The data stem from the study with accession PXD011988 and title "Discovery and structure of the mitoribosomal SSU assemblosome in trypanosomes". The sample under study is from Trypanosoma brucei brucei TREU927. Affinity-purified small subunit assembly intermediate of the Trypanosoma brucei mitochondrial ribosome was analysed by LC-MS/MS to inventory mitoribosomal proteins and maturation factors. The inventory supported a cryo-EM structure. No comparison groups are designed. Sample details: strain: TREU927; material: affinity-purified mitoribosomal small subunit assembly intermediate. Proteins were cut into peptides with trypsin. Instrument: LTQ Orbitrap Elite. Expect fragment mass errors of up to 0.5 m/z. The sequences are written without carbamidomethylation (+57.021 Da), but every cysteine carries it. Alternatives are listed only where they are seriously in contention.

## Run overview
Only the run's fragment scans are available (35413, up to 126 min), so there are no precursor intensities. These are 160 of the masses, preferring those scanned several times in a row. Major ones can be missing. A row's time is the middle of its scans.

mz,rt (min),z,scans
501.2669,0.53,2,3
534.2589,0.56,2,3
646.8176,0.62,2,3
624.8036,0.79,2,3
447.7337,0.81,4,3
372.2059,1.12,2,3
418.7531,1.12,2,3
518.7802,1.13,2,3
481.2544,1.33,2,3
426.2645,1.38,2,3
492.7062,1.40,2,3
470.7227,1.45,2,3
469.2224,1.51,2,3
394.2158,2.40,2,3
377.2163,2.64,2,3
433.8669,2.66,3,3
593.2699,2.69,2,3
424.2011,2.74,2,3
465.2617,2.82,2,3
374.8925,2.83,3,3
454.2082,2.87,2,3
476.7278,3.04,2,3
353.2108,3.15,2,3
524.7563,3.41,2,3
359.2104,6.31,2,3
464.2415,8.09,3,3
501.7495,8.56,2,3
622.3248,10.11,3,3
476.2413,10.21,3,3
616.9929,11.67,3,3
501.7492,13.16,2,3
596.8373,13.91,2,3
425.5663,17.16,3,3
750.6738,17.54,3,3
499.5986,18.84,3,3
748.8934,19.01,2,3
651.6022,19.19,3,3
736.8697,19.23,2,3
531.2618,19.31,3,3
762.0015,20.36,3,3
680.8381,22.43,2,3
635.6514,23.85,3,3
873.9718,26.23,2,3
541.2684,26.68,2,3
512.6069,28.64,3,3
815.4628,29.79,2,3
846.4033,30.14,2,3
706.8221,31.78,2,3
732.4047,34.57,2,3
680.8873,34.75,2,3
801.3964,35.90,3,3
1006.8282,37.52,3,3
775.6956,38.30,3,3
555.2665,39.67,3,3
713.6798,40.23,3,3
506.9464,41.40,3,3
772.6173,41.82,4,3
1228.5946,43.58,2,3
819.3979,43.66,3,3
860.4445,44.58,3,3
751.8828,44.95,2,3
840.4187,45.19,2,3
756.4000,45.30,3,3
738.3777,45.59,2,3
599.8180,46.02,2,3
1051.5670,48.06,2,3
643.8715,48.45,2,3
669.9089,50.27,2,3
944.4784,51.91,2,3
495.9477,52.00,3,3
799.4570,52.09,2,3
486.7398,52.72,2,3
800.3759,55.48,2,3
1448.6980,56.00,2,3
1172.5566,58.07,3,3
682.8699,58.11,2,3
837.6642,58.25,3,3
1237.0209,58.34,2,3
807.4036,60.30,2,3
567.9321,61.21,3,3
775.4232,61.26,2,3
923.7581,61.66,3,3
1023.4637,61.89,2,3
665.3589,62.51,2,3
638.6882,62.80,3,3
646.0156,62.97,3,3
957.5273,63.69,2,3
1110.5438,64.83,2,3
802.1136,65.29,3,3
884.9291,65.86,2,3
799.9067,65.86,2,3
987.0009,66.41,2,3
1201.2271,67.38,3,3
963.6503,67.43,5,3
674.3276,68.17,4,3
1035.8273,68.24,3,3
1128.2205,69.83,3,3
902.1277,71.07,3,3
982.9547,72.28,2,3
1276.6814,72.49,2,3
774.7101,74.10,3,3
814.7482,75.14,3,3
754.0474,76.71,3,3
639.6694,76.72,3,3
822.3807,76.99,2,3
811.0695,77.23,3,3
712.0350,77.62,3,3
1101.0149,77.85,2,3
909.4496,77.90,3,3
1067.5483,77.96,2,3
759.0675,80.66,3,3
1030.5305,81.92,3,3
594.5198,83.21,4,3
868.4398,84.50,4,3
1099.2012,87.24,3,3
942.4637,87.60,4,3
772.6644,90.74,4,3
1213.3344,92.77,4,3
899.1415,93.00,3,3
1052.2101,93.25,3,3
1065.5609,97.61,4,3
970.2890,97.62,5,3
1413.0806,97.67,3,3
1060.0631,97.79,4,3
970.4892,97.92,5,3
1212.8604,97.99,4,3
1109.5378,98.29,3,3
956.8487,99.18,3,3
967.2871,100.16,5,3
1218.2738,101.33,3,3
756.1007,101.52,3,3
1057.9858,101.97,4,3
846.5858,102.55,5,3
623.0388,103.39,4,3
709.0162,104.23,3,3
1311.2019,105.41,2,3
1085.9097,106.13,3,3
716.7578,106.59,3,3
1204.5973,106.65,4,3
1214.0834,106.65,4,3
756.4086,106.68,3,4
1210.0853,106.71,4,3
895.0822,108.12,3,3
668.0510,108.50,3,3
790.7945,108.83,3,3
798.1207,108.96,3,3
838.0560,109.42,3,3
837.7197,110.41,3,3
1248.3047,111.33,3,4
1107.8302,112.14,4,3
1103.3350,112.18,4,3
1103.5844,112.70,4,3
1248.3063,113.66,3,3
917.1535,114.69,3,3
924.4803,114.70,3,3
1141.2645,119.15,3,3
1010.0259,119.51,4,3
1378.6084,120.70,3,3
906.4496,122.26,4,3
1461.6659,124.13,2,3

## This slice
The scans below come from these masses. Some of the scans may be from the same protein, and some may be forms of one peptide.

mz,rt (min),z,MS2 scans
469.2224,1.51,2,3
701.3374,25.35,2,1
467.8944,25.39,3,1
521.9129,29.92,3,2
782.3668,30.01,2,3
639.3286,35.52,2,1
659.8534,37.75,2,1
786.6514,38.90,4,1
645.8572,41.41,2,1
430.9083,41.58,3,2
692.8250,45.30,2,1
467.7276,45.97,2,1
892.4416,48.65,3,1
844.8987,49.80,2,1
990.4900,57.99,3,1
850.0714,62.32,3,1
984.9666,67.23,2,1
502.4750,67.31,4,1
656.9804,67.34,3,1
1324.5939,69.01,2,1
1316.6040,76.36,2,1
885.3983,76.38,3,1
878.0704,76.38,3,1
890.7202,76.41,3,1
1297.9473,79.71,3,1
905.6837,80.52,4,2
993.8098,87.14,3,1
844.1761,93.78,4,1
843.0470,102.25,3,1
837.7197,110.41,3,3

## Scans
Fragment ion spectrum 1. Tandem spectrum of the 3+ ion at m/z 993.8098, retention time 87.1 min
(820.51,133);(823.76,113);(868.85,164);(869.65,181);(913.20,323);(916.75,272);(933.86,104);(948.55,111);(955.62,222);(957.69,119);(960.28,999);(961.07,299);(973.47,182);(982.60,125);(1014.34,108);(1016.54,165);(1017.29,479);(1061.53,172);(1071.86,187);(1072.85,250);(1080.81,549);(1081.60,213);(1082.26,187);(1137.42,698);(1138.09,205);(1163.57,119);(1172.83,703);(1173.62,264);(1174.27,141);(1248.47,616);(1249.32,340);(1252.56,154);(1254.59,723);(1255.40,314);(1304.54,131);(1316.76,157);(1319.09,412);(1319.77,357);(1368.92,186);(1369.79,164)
Peptide call: DEVEYALQLSADEFLDMYGFRKPDK
Reliability: 90%
Source protein: Rhodanese domain-containing protein (Tb06.30P15.560, Q586G5)
Annotation:
mz,ion
960.28,y16^2
1254.59,y21^2
1172.83,y20^2
1137.42,y19^2
1080.81,y18^2
1319.09,y22^2
916.75,y15^2
955.62,y24^3
1061.53,b9
1016.54,y17^2
820.51,b7
823.76,y13^2
948.55,b8

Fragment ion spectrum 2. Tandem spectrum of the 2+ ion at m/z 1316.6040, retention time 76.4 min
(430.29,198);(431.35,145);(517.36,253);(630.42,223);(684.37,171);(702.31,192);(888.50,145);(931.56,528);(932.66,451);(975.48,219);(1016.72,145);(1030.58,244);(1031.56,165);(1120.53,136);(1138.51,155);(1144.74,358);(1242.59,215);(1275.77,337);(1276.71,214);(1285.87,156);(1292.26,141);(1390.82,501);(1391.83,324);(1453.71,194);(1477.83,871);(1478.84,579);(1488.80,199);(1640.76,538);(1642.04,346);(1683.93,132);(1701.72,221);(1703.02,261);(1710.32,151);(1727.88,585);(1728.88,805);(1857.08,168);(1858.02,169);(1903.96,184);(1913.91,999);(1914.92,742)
Peptide call: GGTNELFGESYSDMNVSDVLSPWK
Reliability: 90%
Source protein: Rhodanese domain-containing protein (Tb06.30P15.560, Q586G5)
Annotation:
mz,ion
1913.91,y17
1477.83,y13
1914.92,y17 isotope
1727.88,y15
1478.84,y13 isotope
1640.76,y14
931.56,y8
1390.82,y12
1144.74,y10
1275.77,y11
1391.83,y12 isotope
517.36,y4
1030.58,y9
630.42,y5
1701.72,b16
975.48,b10-NH3
1242.59,b12
1276.71,y11 isotope
1488.80,b14
430.29,y3
702.31,b7-NH3
1903.96,b18
1858.02,y16 isotope
1857.08,y16
1031.56,y9 isotope
1138.51,b11-NH3
888.50,b9-NH3
1683.93,b16-H2O

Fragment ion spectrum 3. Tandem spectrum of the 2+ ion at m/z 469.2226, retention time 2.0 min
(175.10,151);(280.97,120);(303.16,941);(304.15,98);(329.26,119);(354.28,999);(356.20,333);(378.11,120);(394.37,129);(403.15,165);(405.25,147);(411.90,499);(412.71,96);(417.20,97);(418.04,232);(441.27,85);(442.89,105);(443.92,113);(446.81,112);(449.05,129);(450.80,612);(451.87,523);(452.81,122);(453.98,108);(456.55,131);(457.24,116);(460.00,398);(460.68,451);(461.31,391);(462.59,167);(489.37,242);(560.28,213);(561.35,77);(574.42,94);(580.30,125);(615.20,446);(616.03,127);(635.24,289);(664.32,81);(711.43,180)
Peptide call: DDFAADKR
Reliability: 99%
Source protein: Hydroxymethylglutaryl-CoA synthase (Tb08.11J15.640, Q57YL2)
Annotation:
mz,ion
354.28,y6^2
303.16,y2
411.90,y7^2
460.00,p-H2O^2
635.24,b6
489.37,y4
560.28,y5
175.10,y1
449.05,b4
378.11,b3
561.35,y5 isotope

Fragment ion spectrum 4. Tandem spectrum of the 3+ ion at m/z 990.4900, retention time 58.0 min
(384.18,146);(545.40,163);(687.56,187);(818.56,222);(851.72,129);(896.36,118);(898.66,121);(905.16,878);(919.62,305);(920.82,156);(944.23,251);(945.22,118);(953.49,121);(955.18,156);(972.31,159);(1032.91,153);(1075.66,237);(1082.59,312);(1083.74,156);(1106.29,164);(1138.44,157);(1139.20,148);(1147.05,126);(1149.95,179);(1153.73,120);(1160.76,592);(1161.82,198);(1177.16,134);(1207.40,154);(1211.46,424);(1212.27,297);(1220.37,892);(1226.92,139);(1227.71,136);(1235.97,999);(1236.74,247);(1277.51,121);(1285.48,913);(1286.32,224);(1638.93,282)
Peptide call: VSNVVGDSFRVPSNNENAYTMAASAVLR as its M+1 isotope
Reliability: 35%
Also possible: VSNVVGDSFRVPSN(deam)NENAYTMAASAVLR (25%); VSNVVGDSFRVPSNN(deam)ENAYTMAASAVLR (20%); VSNVVGDSFRVPSNNEN(deam)AYTMAASAVLR (20%)
Source protein: Hydroxymethylglutaryl-CoA synthase (Tb08.11J15.640, Q57YL2)
Annotation (first sequence):
mz,ion
1235.97,y23^2
1285.48,y24^2
905.16,y17^2
1160.76,b11
1082.59,y10
919.62,y9
944.23,b18^2
818.56,y8
1161.82,b11 isotope
687.56,y7
1149.95,y21^2
1106.29,y20^2
545.40,y5
920.82,y9 isotope
1083.74,y10 isotope
1207.40,y22^2
1032.91,y19^2
1226.92,y23-H2O^2
1177.16,b22^2
851.72,b16^2
1153.73,y11

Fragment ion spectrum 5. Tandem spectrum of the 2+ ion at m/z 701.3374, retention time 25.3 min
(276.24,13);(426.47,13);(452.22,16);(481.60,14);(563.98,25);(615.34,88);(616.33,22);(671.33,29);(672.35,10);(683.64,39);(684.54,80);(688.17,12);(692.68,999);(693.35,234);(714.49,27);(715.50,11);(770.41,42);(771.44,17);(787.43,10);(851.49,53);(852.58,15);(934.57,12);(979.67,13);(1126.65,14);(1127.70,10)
Peptide call: QFFQHVYNYR
Reliability: 99%
Source protein: Rhodanese domain-containing protein (Tb06.30P15.560, Q586G5)
Annotation:
mz,ion
692.68,p-H2O^2
615.34,y4
851.49,y6
770.41,b6-NH3
671.33,b5-NH3
714.49,y5
563.98,y8^2
616.33,y4 isotope
771.44,b6-NH3 isotope
852.58,y6 isotope
276.24,b2
715.50,y5 isotope
787.43,b6
672.35,b5-NH3 isotope

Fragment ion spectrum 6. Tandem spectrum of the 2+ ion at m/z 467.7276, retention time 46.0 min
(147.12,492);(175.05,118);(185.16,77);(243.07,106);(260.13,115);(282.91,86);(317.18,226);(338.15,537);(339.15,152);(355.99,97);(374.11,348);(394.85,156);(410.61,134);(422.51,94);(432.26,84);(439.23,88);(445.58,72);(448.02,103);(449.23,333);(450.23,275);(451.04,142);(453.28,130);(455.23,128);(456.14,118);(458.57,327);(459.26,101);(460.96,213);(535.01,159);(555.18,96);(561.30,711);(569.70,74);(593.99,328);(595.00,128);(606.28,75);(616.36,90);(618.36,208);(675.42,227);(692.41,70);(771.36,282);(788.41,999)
Peptide call: QNMPFGLQ
Reliability: 98%
Source protein: Rhodanese domain-containing protein (Tb06.30P15.560, Q586G5)
Annotation:
mz,ion
788.41,b7
561.30,y5
147.12,y1
374.11,b3
458.57,p-H2O^2
771.36,b7-NH3
675.42,b6 or y6-NH3
317.18,y3
618.36,b5
453.28,b4-H2O
260.13,y2
243.07,b2
692.41,y6

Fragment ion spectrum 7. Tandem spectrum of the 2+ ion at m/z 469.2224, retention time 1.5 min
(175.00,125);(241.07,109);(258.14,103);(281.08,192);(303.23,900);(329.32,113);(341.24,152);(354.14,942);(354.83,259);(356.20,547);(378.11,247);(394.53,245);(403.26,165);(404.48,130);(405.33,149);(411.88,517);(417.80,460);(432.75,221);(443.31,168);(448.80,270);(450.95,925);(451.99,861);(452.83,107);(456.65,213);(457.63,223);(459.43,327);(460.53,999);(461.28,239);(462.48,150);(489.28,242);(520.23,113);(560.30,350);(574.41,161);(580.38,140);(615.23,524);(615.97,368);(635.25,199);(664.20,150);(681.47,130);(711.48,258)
Same precursor as scan 3. The peaks in common include scan 3's b3, b6, y1, y2, y4, y5, y6^2 and y7^2.
Peptide call: DDFAADKR
Reliability: 99%
Source protein: Hydroxymethylglutaryl-CoA synthase (Tb08.11J15.640, Q57YL2)
Annotation:
mz,ion
460.53,p-H2O^2
354.14,y6^2
303.23,y2
411.88,y7^2
560.30,y5
378.11,b3
489.28,y4
635.25,b6
175.00,y1
520.23,b5

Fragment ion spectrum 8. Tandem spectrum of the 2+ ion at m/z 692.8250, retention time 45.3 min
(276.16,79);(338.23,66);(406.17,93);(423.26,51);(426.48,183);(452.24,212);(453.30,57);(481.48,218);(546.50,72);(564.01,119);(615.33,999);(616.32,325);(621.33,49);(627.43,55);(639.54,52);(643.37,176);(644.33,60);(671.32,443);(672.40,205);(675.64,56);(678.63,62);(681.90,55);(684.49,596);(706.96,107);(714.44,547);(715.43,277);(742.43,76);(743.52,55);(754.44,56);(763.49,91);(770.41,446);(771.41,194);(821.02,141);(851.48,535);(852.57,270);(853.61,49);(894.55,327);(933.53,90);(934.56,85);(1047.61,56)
Compared with scan 5, this peptide measures about 17.02 Da lighter. Recurring here: scan 5's y4, y5, y6 and y8^2. Moved by the same mass: that scan's b6 to 770.41.
Peptide call: (pyro)-QFFQHVYNYR
Reliability: 99%
Source protein: Rhodanese domain-containing protein (Tb06.30P15.560, Q586G5)
Annotation:
mz,ion
615.33,y4
714.44,y5
851.48,y6
770.41,b6
671.32,b5
616.32,y4 isotope
715.43,y5 isotope
852.57,y6 isotope
452.24,y3
672.40,b5 isotope
771.41,b6 isotope
426.48,y6^2
643.37,a5
564.01,y8^2
406.17,b3
933.53,b7
742.43,a6
338.23,y2
453.30,y3 isotope
1047.61,b8

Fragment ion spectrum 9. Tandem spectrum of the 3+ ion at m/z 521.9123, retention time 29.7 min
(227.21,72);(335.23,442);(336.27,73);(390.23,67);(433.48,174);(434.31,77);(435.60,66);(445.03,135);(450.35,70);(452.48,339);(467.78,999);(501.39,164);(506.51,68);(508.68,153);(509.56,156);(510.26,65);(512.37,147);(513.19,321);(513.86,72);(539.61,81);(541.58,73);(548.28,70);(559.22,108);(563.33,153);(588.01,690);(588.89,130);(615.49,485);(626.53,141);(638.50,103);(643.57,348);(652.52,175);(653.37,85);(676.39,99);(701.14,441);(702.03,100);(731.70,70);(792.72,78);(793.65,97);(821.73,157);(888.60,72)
Peptide call: YPEPYTHIIDCR
Reliability: 99%
Source protein: Rhodanese domain-containing protein (Tb06.30P15.560, Q586G5)
Annotation:
mz,ion
467.78,y11^3
588.01,y9^2
615.49,b10^2
335.23,y2
701.14,y11^2
643.57,y10-H2O^2
652.52,y10^2
501.39,b8^2
563.33,y4
445.03,b7^2
676.39,y5
539.61,y8^2
888.60,b7
450.35,y3
390.23,b3

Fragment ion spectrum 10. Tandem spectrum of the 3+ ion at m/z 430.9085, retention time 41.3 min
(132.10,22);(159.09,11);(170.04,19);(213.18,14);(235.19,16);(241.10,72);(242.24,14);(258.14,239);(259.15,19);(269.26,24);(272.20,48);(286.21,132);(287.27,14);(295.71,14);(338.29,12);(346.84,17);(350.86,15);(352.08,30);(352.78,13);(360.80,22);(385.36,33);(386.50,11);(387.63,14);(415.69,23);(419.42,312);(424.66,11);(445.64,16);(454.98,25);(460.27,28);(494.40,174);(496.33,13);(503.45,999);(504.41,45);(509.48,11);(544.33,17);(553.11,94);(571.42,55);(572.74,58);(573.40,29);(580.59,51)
Peptide call: WVPHSLWLPR
Reliability: 99%
Source protein: Rhodanese domain-containing protein (Tb06.30P15.560, Q586G5)
Annotation:
mz,ion
503.45,y8^2
258.14,a2
494.40,y8-H2O^2
286.21,b2
553.11,y9^2
571.42,y4
272.20,y2
385.36,y3
454.98,y7^2
360.80,b6^2
386.50,y3 isotope

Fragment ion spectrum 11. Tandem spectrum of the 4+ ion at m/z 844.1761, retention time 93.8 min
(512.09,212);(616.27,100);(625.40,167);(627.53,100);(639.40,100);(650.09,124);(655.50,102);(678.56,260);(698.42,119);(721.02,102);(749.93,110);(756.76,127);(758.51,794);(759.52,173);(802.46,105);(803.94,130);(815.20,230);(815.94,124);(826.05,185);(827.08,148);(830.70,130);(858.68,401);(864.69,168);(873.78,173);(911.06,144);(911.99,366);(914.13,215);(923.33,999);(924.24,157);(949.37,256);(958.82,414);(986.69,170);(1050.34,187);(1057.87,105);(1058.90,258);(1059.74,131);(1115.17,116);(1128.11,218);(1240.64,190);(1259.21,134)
Peptide call: EGDDLLYTHTISLAESLCGFQLVLTHLDGR
Reliability: 90%
Source protein: Heat shock protein DnaJ, putative (Tb07.43M14.520, Q57V04)
Annotation:
mz,ion
923.33,y16^2
758.51,y13^2
958.82,y17^2
858.68,y15^2
678.56,y12^2
1058.90,y19^2
815.20,y14^2
1240.64,b11-H2O
873.78,b16^2
986.69,y26^3
650.09,y11^2
698.42,y6
1115.17,y20^2

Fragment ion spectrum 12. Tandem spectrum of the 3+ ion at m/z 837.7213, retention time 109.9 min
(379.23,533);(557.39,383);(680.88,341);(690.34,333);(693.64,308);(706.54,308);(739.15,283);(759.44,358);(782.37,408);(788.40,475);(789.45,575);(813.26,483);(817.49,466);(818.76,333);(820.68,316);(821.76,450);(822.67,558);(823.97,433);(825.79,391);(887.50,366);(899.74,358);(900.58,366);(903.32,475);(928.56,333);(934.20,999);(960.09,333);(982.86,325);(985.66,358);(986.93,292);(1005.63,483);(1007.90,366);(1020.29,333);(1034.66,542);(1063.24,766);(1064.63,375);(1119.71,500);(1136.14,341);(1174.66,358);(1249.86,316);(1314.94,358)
Compared with scan 1, the neutral mass is about 468.27 Da lighter. Shifted by that mass, divided by the ion's charge: that scan's y17^2 to 782.37 (y13^2 here), y19^2 to 903.32 (y15^2 here), y21^2 to 1020.29 (y17^2 here).
Peptide call: DEVEYALQLSADEFLDMYGFR
Reliability: 90%
Source protein: Rhodanese domain-containing protein (Tb06.30P15.560, Q586G5)
Annotation:
mz,ion
379.23,y3
788.40,y6
903.32,y15^2
782.37,y13^2
985.66,b17^2
1020.29,y17^2

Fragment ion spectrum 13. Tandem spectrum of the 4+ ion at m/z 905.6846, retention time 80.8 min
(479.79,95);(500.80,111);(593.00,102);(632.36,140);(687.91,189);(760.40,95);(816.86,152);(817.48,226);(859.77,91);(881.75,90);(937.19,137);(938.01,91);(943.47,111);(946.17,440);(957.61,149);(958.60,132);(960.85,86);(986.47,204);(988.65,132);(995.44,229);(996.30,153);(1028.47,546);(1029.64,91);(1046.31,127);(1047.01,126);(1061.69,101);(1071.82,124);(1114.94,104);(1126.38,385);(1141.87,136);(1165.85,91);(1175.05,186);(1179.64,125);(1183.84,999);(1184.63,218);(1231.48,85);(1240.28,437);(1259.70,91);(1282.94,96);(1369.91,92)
Peptide call: not identified

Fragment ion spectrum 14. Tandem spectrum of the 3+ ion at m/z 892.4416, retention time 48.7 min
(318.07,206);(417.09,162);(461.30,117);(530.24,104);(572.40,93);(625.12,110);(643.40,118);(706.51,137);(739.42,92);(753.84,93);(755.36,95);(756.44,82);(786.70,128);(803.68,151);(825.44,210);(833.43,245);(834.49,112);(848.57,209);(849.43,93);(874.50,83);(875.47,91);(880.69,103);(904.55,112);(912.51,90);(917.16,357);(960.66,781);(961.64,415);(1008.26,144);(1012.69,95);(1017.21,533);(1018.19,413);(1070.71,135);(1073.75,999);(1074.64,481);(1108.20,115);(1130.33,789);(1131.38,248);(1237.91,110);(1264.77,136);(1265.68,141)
Peptide call: SDDVILLSHNGIYSEQAGWEWKK
Reliability: 99%
Source protein: Rhodanese domain-containing protein (Tb06.30P15.560, Q586G5)
Annotation:
mz,ion
1073.75,y18^2
1130.33,y19^2
960.66,y16^2
1017.21,y17^2
917.16,y15^2
833.43,y6
825.44,b8-H2O
848.57,y14^2
318.07,b3
417.09,b4
706.51,y11^2
643.40,b6
461.30,y3
1108.20,b20^2
834.49,y6 isotope
904.55,y7
530.24,b5
572.40,y4-H2O or y9-H2O^2
753.84,y12-H2O^2 or y19^3

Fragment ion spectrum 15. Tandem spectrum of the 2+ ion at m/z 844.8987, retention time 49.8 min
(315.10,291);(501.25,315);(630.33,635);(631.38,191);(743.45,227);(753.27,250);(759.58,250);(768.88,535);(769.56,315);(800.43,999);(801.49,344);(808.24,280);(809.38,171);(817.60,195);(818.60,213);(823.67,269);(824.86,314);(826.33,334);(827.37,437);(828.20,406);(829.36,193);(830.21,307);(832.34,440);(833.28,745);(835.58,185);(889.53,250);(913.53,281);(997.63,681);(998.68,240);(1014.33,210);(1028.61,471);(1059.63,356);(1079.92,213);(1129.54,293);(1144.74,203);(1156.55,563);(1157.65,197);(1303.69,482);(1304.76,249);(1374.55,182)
Peptide call: NEAAFQDIGIEYYR
Reliability: 99%
Source protein: Hydroxymethylglutaryl-CoA synthase (Tb08.11J15.640, Q57YL2)
Annotation:
mz,ion
800.43,y6
630.33,y4
1156.55,y9
1303.69,y10
1028.61,y8
1059.63,b10
801.49,y6 isotope
501.25,y3
315.10,b3
913.53,y7
889.53,b8
1304.76,y10 isotope
743.45,y5
1157.65,y9 isotope
631.38,y4 isotope

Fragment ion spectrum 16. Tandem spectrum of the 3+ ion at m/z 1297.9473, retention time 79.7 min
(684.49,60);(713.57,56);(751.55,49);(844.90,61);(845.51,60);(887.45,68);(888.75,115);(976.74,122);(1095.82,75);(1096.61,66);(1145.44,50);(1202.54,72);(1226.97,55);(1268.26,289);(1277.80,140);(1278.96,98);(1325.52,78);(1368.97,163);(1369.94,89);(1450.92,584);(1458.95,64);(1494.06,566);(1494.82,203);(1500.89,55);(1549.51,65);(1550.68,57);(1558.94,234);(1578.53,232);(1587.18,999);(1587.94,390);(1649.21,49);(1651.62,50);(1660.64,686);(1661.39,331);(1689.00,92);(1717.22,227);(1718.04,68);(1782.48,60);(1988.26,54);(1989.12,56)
Peptide call: GGTNELFGESYSDMN(deam)VSDVLSPWKGPFPQSGVFVDK
Reliability: 75%
Source protein: Rhodanese domain-containing protein (Tb06.30P15.560, Q586G5), if the peptide is right
Annotation:
mz,ion
1587.18,y29^2
1660.64,y30^2
1450.92,y26^2
1494.06,y27^2
1268.26,y23^2
1558.94,y28^2
1578.53,y29-H2O^2
1717.22,y31^2
1368.97,y25^2
1277.80,y12
976.74,y9
888.75,y16^2
1278.96,y12 isotope
1689.00,y15
1095.82,y20^2
887.45,b9-H2O
1458.95,b27^2
1989.12,y18 isotope
1988.26,y18
751.55,y7

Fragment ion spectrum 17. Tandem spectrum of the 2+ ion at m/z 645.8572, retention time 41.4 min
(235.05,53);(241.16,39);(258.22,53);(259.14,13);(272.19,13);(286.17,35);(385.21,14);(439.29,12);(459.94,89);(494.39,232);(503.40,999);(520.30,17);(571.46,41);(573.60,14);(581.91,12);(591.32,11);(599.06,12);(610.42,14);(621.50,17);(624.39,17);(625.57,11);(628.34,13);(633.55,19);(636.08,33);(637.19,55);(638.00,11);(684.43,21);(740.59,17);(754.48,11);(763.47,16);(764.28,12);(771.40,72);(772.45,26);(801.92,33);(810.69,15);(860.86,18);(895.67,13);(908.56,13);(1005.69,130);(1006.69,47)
The same neutral mass as scan 10, in a different charge state and at about the same time. Shared peaks include scan 10's b2, y4 and y8^2.
Peptide call: WVPHSLWLPR
Reliability: 99%
Source protein: Rhodanese domain-containing protein (Tb06.30P15.560, Q586G5)
Annotation:
mz,ion
503.40,y8^2
494.39,y8-H2O^2
1005.69,y8
771.40,y6
258.22,a2
1006.69,y8 isotope
571.46,y4
286.17,b2
772.45,y6 isotope
684.43,y5

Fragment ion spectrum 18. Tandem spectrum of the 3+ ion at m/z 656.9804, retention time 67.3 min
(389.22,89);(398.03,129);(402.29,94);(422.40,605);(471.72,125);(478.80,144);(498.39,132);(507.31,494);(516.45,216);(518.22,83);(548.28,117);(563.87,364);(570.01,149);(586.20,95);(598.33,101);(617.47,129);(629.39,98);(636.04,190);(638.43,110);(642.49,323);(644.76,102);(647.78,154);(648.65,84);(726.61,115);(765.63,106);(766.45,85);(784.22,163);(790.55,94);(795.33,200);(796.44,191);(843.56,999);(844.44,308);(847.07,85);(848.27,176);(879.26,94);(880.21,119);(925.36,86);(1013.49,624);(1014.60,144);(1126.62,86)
Peptide call: QYEMQDFALPDLELEK
Reliability: 90%
Source protein: Rhodanese domain-containing protein (Tb06.30P15.560, Q586G5)
Annotation:
mz,ion
843.56,y7
1013.49,b8
422.40,y7^2
507.31,b8^2
563.87,b9^2
844.44,y7 isotope
795.33,b6
1014.60,b8 isotope
478.80,y8^2
498.39,b8-H2O^2
726.61,b12^2
389.22,y3
925.36,b7-NH3
1126.62,b9
518.22,y4

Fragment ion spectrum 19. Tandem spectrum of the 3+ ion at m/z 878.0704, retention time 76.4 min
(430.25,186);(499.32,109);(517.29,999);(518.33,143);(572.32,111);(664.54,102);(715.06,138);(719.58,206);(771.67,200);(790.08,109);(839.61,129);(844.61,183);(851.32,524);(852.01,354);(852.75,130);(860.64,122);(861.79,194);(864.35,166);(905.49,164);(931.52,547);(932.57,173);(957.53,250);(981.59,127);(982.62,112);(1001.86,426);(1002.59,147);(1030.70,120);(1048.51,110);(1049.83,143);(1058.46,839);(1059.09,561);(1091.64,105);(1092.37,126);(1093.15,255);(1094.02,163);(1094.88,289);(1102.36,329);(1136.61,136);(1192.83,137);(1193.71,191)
Same neutral mass as scan 2, at another charge and at about the same time. Shared peaks include that scan's y3, y4, y8 and y9.
Peptide call: GGTNELFGESYSDMNVSDVLSPWK
Reliability: 90%
Source protein: Rhodanese domain-containing protein (Tb06.30P15.560, Q586G5)
Annotation:
mz,ion
517.29,y4
1058.46,b20^2
931.52,y8
851.32,b16^2
1001.86,b19^2
1102.36,b21^2
1093.15,b21-H2O^2
957.53,y17^2
430.25,y3
844.61,y7
932.57,y8 isotope
864.35,y15^2
905.49,b9
518.33,y4 isotope
1030.70,y9
572.32,b6
499.32,y4-H2O

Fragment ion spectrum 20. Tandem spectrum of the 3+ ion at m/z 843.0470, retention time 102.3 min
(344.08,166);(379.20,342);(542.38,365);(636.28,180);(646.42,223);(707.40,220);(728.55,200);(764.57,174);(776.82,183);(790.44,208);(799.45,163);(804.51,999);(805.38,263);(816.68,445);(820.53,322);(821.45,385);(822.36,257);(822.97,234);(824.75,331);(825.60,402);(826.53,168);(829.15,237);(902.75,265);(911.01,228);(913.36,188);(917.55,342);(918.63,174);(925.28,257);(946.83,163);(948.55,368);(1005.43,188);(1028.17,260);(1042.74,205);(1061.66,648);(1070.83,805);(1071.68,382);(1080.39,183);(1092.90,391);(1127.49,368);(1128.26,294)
Against scan 12, this peptide measures about 15.98 Da heavier. The peaks in common include scan 12's y3. Moved by the same mass, divided by the ion's charge: that scan's y6 to 804.51, y13^2 to 790.44, y17^2 to 1028.17.
Peptide call: DEVEYALQLSADEFLDM(ox)YGFR
Reliability: 99%
Source protein: Rhodanese domain-containing protein (Tb06.30P15.560, Q586G5)
Annotation:
mz,ion
804.51,y6
1061.66,b9
1092.90,y18^2
948.55,b8
542.38,y4
379.20,y3
917.55,y7
820.53,b7
805.38,y6 isotope
1028.17,y17^2
911.01,y15^2 or b16-H2O^2
707.40,b6
790.44,y13^2
636.28,b5
918.63,y7 isotope
946.83,y16^2

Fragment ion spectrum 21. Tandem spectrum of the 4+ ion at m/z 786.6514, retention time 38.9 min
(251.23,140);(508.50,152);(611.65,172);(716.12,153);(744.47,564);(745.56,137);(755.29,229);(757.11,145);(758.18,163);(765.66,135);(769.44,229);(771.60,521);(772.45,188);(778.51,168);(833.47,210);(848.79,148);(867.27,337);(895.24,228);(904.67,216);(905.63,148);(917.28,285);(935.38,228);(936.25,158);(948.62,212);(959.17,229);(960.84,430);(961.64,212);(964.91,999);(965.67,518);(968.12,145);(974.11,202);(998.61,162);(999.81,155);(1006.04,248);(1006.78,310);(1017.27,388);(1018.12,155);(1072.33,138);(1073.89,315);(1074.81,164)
Against scan 14, this peptide measures about 468.27 Da heavier. Recurring here: scan 14's y6, y7, y14^2, y15^2, y16^2, y17^2 and y18^2. Moved by the same mass: scan 14's b5 to 998.61 (b9 here).
Peptide call: KPDKSDDVILLSHNGIYSEQAGWEWKK
Reliability: 99%
Source protein: Rhodanese domain-containing protein (Tb06.30P15.560, Q586G5)
Annotation:
mz,ion
960.84,y16^2
1017.27,y17^2
867.27,b16^2
1073.89,y18^2
917.28,y15^2
1006.04,y26^3
935.38,y24^3
895.24,b24^3
904.67,y7
948.62,b17^2
833.47,y6
998.61,b9
716.12,b13-H2O^2 or y18^3
905.63,y7 isotope
848.79,y14^2

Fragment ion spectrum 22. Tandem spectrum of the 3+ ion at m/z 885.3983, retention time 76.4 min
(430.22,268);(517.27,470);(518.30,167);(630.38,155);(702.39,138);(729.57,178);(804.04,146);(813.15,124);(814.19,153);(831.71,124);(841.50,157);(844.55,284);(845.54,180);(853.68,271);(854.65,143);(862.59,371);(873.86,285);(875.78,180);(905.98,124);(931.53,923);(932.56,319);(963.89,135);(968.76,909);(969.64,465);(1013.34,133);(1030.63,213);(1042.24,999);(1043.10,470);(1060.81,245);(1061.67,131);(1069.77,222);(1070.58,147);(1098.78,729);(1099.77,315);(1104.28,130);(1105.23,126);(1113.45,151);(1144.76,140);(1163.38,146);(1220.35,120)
Peptide call: no reliable match

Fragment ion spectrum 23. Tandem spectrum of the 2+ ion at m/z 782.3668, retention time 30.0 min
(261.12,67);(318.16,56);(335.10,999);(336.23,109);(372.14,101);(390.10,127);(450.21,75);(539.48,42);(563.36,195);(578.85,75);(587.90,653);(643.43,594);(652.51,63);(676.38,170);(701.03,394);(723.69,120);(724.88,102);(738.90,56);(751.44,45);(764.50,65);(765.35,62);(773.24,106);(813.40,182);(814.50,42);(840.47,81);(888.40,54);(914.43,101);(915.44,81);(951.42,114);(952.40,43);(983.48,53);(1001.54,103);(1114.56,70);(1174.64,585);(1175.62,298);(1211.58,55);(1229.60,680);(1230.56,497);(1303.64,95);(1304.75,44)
Same neutral mass as scan 9, at another charge and at about the same time. The peaks in common include that scan's y2, y3, y4, y5, y8^2, y9^2, y10^2 and y11^2.
Peptide call: YPEPYTHIIDCR
Reliability: 99%
Source protein: Rhodanese domain-containing protein (Tb06.30P15.560, Q586G5)
Annotation:
mz,ion
335.10,y2
1229.60,b10
587.90,y9^2
643.43,y10-H2O^2
1174.64,y9
1230.56,b10 isotope
701.03,y11^2
1175.62,y9 isotope
563.36,y4
813.40,y6
676.38,y5
390.10,b3
773.24,p-H2O^2
1001.54,b8
372.14,b3-H2O
914.43,y7
1303.64,y10
450.21,y3
578.85,y9-H2O^2
1114.56,b9
261.12,b2
652.51,y10^2
318.16,y2-NH3
1211.58,b10-H2O
888.40,b7
983.48,b8-H2O
751.44,b6
1304.75,y10 isotope
814.50,y6 isotope
539.48,y8^2

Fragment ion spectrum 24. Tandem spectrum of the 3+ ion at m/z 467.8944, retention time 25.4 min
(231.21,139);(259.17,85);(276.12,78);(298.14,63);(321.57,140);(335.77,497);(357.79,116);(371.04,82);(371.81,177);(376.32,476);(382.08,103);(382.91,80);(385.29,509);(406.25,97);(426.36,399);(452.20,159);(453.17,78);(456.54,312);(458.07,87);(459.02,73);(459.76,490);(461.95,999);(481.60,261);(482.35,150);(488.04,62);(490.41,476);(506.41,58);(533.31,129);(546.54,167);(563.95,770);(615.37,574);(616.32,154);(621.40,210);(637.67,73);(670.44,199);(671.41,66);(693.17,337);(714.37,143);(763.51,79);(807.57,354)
Same neutral mass as scan 5, in a different charge state and at about the same time. The peaks in common include that scan's b2, y4, y5 and y8^2.
Peptide call: QFFQHVYNYR
Reliability: 99%
Source protein: Rhodanese domain-containing protein (Tb06.30P15.560, Q586G5)
Annotation:
mz,ion
461.95,p-H2O^3
563.95,y8^2
615.37,y4
385.29,b6-H2O^2
335.77,b5-H2O^2
376.32,y8^3
490.41,y7^2
426.36,y6^2
452.20,y3
616.32,y4 isotope
714.37,y5
357.79,y5^2
406.25,b3-NH3
259.17,b2-NH3
276.12,b2
637.67,y9^2

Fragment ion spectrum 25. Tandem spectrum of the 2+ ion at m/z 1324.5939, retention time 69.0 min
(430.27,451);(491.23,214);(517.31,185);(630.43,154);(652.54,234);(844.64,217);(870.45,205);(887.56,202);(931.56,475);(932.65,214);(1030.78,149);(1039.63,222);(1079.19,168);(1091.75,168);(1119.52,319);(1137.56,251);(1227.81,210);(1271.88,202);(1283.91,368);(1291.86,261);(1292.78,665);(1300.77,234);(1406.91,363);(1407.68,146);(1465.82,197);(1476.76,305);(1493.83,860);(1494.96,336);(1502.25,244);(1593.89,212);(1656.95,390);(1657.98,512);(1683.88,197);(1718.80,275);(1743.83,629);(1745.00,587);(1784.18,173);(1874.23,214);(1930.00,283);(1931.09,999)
Compared with scan 2, the neutral mass is about 15.98 Da heavier. Recurring here: scan 2's y3, y4, y5, y8 and y9. Moved by the same mass: scan 2's y11 to 1291.86, y12 to 1406.91, y13 to 1493.83, y14 to 1656.95, y15 to 1743.83.
Peptide call: GGTNELFGESYSDM(ox)NVSDVLSPWK
Reliability: 99%
Source protein: Rhodanese domain-containing protein (Tb06.30P15.560, Q586G5)
Annotation:
mz,ion
1493.83,y13
1743.83,y15
1745.00,y15 isotope
931.56,y8
430.27,y3
1656.95,y14
1406.91,y12
1494.96,y13 isotope
1476.76,y13-NH3 or a14
1930.00,y17
1291.86,y11
1137.56,b11-H2O
844.64,y7
932.65,y8 isotope
887.56,b9-H2O
517.31,y4
630.43,y5
1030.78,y9

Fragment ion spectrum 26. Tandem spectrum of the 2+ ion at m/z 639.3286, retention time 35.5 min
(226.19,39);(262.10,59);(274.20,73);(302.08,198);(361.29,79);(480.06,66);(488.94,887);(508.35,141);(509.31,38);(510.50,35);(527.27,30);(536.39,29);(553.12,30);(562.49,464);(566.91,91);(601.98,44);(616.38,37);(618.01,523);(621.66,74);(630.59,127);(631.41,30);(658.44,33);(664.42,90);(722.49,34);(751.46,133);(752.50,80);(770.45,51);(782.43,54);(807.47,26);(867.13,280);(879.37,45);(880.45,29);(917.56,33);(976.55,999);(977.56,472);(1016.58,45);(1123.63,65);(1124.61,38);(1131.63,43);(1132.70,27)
Peptide call: GPFPQSGVFVDK
Reliability: 99%
Source protein: Rhodanese domain-containing protein (Tb06.30P15.560, Q586G5)
Annotation:
mz,ion
976.55,y9
488.94,y9^2
977.56,y9 isotope
562.49,y10^2
302.08,b3
508.35,y4
751.46,y7
630.59,p-H2O^2
664.42,y6
752.50,y7 isotope
361.29,y3
274.20,a3
1123.63,y10
262.10,y2
770.45,b8
1016.58,b10
879.37,y8
1131.63,b11
1124.61,y10 isotope
917.56,b9
527.27,b5
880.45,y8 isotope
1132.70,b11 isotope

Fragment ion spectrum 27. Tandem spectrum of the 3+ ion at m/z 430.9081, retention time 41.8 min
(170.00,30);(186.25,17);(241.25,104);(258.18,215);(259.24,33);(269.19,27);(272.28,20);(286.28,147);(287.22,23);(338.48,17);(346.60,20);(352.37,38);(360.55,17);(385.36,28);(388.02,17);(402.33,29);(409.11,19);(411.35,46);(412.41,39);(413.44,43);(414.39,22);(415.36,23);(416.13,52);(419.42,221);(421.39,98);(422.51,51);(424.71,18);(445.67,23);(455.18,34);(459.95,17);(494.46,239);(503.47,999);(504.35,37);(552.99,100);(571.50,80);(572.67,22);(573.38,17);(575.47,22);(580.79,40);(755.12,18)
Same precursor as scan 10. The peaks in common include scan 10's b2, y3, y4, y7^2, y8^2 and y9^2.
Peptide call: WVPHSLWLPR
Reliability: 99%
Source protein: Rhodanese domain-containing protein (Tb06.30P15.560, Q586G5)
Annotation:
mz,ion
503.47,y8^2
494.46,y8-H2O^2
258.18,a2
286.28,b2
552.99,y9^2
571.50,y4
455.18,y7^2
385.36,y3
572.67,y4 isotope

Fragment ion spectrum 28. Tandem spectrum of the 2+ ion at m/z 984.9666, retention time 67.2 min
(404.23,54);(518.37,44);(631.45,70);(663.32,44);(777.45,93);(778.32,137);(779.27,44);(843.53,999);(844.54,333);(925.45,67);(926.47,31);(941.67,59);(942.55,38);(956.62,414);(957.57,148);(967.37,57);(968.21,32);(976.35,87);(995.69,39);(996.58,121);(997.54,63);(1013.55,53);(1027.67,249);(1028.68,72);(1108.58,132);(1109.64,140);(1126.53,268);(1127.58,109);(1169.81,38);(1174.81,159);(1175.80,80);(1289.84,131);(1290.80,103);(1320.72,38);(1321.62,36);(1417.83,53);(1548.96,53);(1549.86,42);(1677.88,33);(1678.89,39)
The same neutral mass as scan 18, at another charge and at about the same time. Recurring here: scan 18's b8, b9, y4 and y7.
Peptide call: QYEMQDFALPDLELEK
Reliability: 99%
Source protein: Rhodanese domain-containing protein (Tb06.30P15.560, Q586G5)
Annotation:
mz,ion
843.53,y7
956.62,y8
844.54,y7 isotope
1126.53,b9
1027.67,y9
1174.81,y10
957.57,y8 isotope
1109.64,b9-NH3
778.32,b6-NH3
1108.58,b9-H2O
1289.84,y11
996.58,b8-NH3
1127.58,b9 isotope
1290.80,y11 isotope
777.45,b6-H2O
976.35,p-H2O^2
1175.80,y10 isotope
1028.68,y9 isotope
631.45,y5
925.45,b7-NH3
997.54,b8-NH3 isotope
404.23,b3-NH3
1548.96,y13
1417.83,y12
1013.55,b8
779.27,b6-NH3 isotope
518.37,y4
663.32,b5-NH3
1549.86,y13 isotope
1678.89,y14 isotope
1320.72,b11-H2O
1677.88,y14
926.47,b7-NH3 isotope

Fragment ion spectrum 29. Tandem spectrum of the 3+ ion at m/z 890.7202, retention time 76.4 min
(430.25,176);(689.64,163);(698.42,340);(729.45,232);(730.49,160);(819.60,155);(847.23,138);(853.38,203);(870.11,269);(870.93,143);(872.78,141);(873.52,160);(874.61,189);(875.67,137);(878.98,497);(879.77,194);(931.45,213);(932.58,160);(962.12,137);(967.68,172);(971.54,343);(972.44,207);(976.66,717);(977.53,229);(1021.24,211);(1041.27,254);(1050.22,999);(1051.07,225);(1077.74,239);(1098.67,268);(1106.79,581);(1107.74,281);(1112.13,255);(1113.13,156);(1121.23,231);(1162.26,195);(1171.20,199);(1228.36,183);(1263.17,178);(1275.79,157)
Peptide call: GGTNELFGESYSDMNVSDVLSPWK and a potassium ion in place of a proton (+37.956 Da), position not fixed by the fragments
Reliability: 40%
Source protein: Rhodanese domain-containing protein (Tb06.30P15.560, Q586G5), if the peptide is right
Annotation:
mz,ion
1050.22,y18^2
976.66,y17^2
1106.79,y19^2
971.54,b18^2
698.42,b13^2
1112.13,b21-H2O^2
1077.74,b20^2
729.45,y6
1121.23,b21^2
931.45,y8
1021.24,b19^2
1171.20,y20^2
1228.36,y21^2
430.25,y3
932.58,y8 isotope
1275.79,y11

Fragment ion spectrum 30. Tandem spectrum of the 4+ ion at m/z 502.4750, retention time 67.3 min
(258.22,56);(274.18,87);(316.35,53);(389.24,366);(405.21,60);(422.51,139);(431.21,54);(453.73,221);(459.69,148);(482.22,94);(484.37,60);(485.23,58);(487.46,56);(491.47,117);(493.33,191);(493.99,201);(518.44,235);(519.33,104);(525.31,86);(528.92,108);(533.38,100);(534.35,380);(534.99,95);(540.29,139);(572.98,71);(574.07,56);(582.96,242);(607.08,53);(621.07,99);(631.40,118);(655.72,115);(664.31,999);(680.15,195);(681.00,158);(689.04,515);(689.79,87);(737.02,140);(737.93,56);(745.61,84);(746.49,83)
Peptide call: no peptide assigned

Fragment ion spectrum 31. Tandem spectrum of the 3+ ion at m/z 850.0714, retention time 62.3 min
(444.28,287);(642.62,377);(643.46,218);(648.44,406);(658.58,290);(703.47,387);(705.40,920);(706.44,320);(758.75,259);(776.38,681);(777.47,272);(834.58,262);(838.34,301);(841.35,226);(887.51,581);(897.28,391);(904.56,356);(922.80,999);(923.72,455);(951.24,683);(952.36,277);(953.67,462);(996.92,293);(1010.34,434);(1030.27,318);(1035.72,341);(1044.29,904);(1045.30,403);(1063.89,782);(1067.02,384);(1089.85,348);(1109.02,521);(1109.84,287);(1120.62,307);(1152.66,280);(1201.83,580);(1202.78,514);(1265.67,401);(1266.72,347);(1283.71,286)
Relative to scan 14, this peptide measures about 127.11 Da lighter. Moved by the same mass, divided by the ion's charge: that scan's b20^2 to 1044.29 (b19^2 here), y16^2 to 897.28 (y15^2 here), y17^2 to 953.67 (y16^2 here), y18^2 to 1010.34 (y17^2 here), y19^2 to 1067.02 (y18^2 here).
Peptide call: SDDVILLSHN(deam)GIYSEQAGWEWK
Reliability: 90%
Source protein: Rhodanese domain-containing protein (Tb06.30P15.560, Q586G5)
Annotation:
mz,ion
922.80,b17^2
705.40,y5
1044.29,b19^2
951.24,b18^2
776.38,y6
1201.83,b21^2
953.67,y16^2
1010.34,y17^2
648.44,y4
1265.67,b12
897.28,y15^2
1067.02,y18^2
904.56,y7
1266.72,b12 isotope
706.44,y5 isotope
1120.62,y9
444.28,y3-H2O
1283.71,y10
1152.66,b11
777.47,y6 isotope
758.75,b14^2

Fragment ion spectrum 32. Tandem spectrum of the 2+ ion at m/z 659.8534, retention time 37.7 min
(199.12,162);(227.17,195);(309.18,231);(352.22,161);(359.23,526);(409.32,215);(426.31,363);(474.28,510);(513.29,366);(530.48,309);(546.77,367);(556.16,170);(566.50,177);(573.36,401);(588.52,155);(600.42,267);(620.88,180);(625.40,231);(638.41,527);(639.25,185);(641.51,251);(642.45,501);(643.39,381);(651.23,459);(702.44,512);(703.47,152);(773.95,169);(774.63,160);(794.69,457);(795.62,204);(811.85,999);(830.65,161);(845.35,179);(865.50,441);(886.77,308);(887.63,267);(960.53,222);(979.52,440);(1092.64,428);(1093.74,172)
Peptide call: LILNYEVDPSR
Reliability: 99%
Source protein: Hydroxymethylglutaryl-CoA synthase (Tb08.11J15.640, Q57YL2)
Annotation:
mz,ion
359.23,y3
702.44,y6
474.28,y4
651.23,p-H2O^2
865.50,y7
979.52,y8
1092.64,y9
573.36,y5
546.77,y9^2
600.42,b5-NH3
960.53,b8
227.17,b2
1093.74,y9 isotope
199.12,a2
703.47,y6 isotope

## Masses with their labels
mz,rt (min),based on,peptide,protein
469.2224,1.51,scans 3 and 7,DDFAADKR,Tb08.11J15.640
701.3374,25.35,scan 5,QFFQHVYNYR,Tb06.30P15.560
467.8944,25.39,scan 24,QFFQHVYNYR,Tb06.30P15.560
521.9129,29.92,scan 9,YPEPYTHIIDCR,Tb06.30P15.560
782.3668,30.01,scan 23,YPEPYTHIIDCR,Tb06.30P15.560
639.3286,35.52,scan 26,GPFPQSGVFVDK,Tb06.30P15.560
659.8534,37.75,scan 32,LILNYEVDPSR,Tb08.11J15.640
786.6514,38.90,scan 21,KPDKSDDVILLSHNGIYSEQAGWEWKK,Tb06.30P15.560
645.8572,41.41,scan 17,WVPHSLWLPR,Tb06.30P15.560
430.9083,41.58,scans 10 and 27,WVPHSLWLPR,Tb06.30P15.560
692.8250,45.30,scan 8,(pyro)-QFFQHVYNYR,Tb06.30P15.560
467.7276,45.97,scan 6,QNMPFGLQ,Tb06.30P15.560
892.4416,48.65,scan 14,SDDVILLSHNGIYSEQAGWEWKK,Tb06.30P15.560
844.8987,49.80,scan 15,NEAAFQDIGIEYYR,Tb08.11J15.640
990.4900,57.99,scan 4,VSNVVGDSFRVPSNNENAYTMAASAVLR as its M+1 isotope (uncertain),Tb08.11J15.640
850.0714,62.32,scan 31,SDDVILLSHN(deam)GIYSEQAGWEWK,Tb06.30P15.560
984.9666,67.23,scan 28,QYEMQDFALPDLELEK,Tb06.30P15.560
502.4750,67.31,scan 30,unassigned,-
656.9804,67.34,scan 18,QYEMQDFALPDLELEK,Tb06.30P15.560
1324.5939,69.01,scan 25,GGTNELFGESYSDM(ox)NVSDVLSPWK,Tb06.30P15.560
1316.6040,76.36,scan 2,GGTNELFGESYSDMNVSDVLSPWK,Tb06.30P15.560
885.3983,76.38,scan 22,unassigned,-
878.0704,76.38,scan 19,GGTNELFGESYSDMNVSDVLSPWK,Tb06.30P15.560
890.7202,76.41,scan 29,GGTNELFGESYSDMNVSDVLSPWK + a potassium ion in place of a proton (+37.956 Da) (site open) (only a guess),"Tb06.30P15.560, if the peptide is right"
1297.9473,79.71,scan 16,GGTNELFGESYSDMN(deam)VSDVLSPWKGPFPQSGVFVDK (uncertain),"Tb06.30P15.560, if the peptide is right"
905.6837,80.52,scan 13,unassigned,-
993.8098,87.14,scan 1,DEVEYALQLSADEFLDMYGFRKPDK,Tb06.30P15.560
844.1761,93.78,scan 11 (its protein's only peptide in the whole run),EGDDLLYTHTISLAESLCGFQLVLTHLDGR,Tb07.43M14.520 (rests on one peptide)
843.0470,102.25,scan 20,DEVEYALQLSADEFLDM(ox)YGFR,Tb06.30P15.560
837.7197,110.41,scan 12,DEVEYALQLSADEFLDMYGFR,Tb06.30P15.560

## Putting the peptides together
- Scans 1, 2, 5, 6, 8, 9, 10, 12, 14, 17, 18, 19, 20, 21, 23, 24, 25, 26, 27, 28 and 31: 12 peptides of Rhodanese domain-containing protein (Tb06.30P15.560, Q586G5). These scans cover residues 76-87, 96-199, 215-230 and 240-247 of its 247 residues. Scans 16 and 29 may belong here too.
- Scans 3, 4, 7, 15 and 32: 4 peptides of Hydroxymethylglutaryl-CoA synthase (Tb08.11J15.640, Q57YL2). These scans cover residues 39-77, 463-470 and 483-496 of its 499 residues.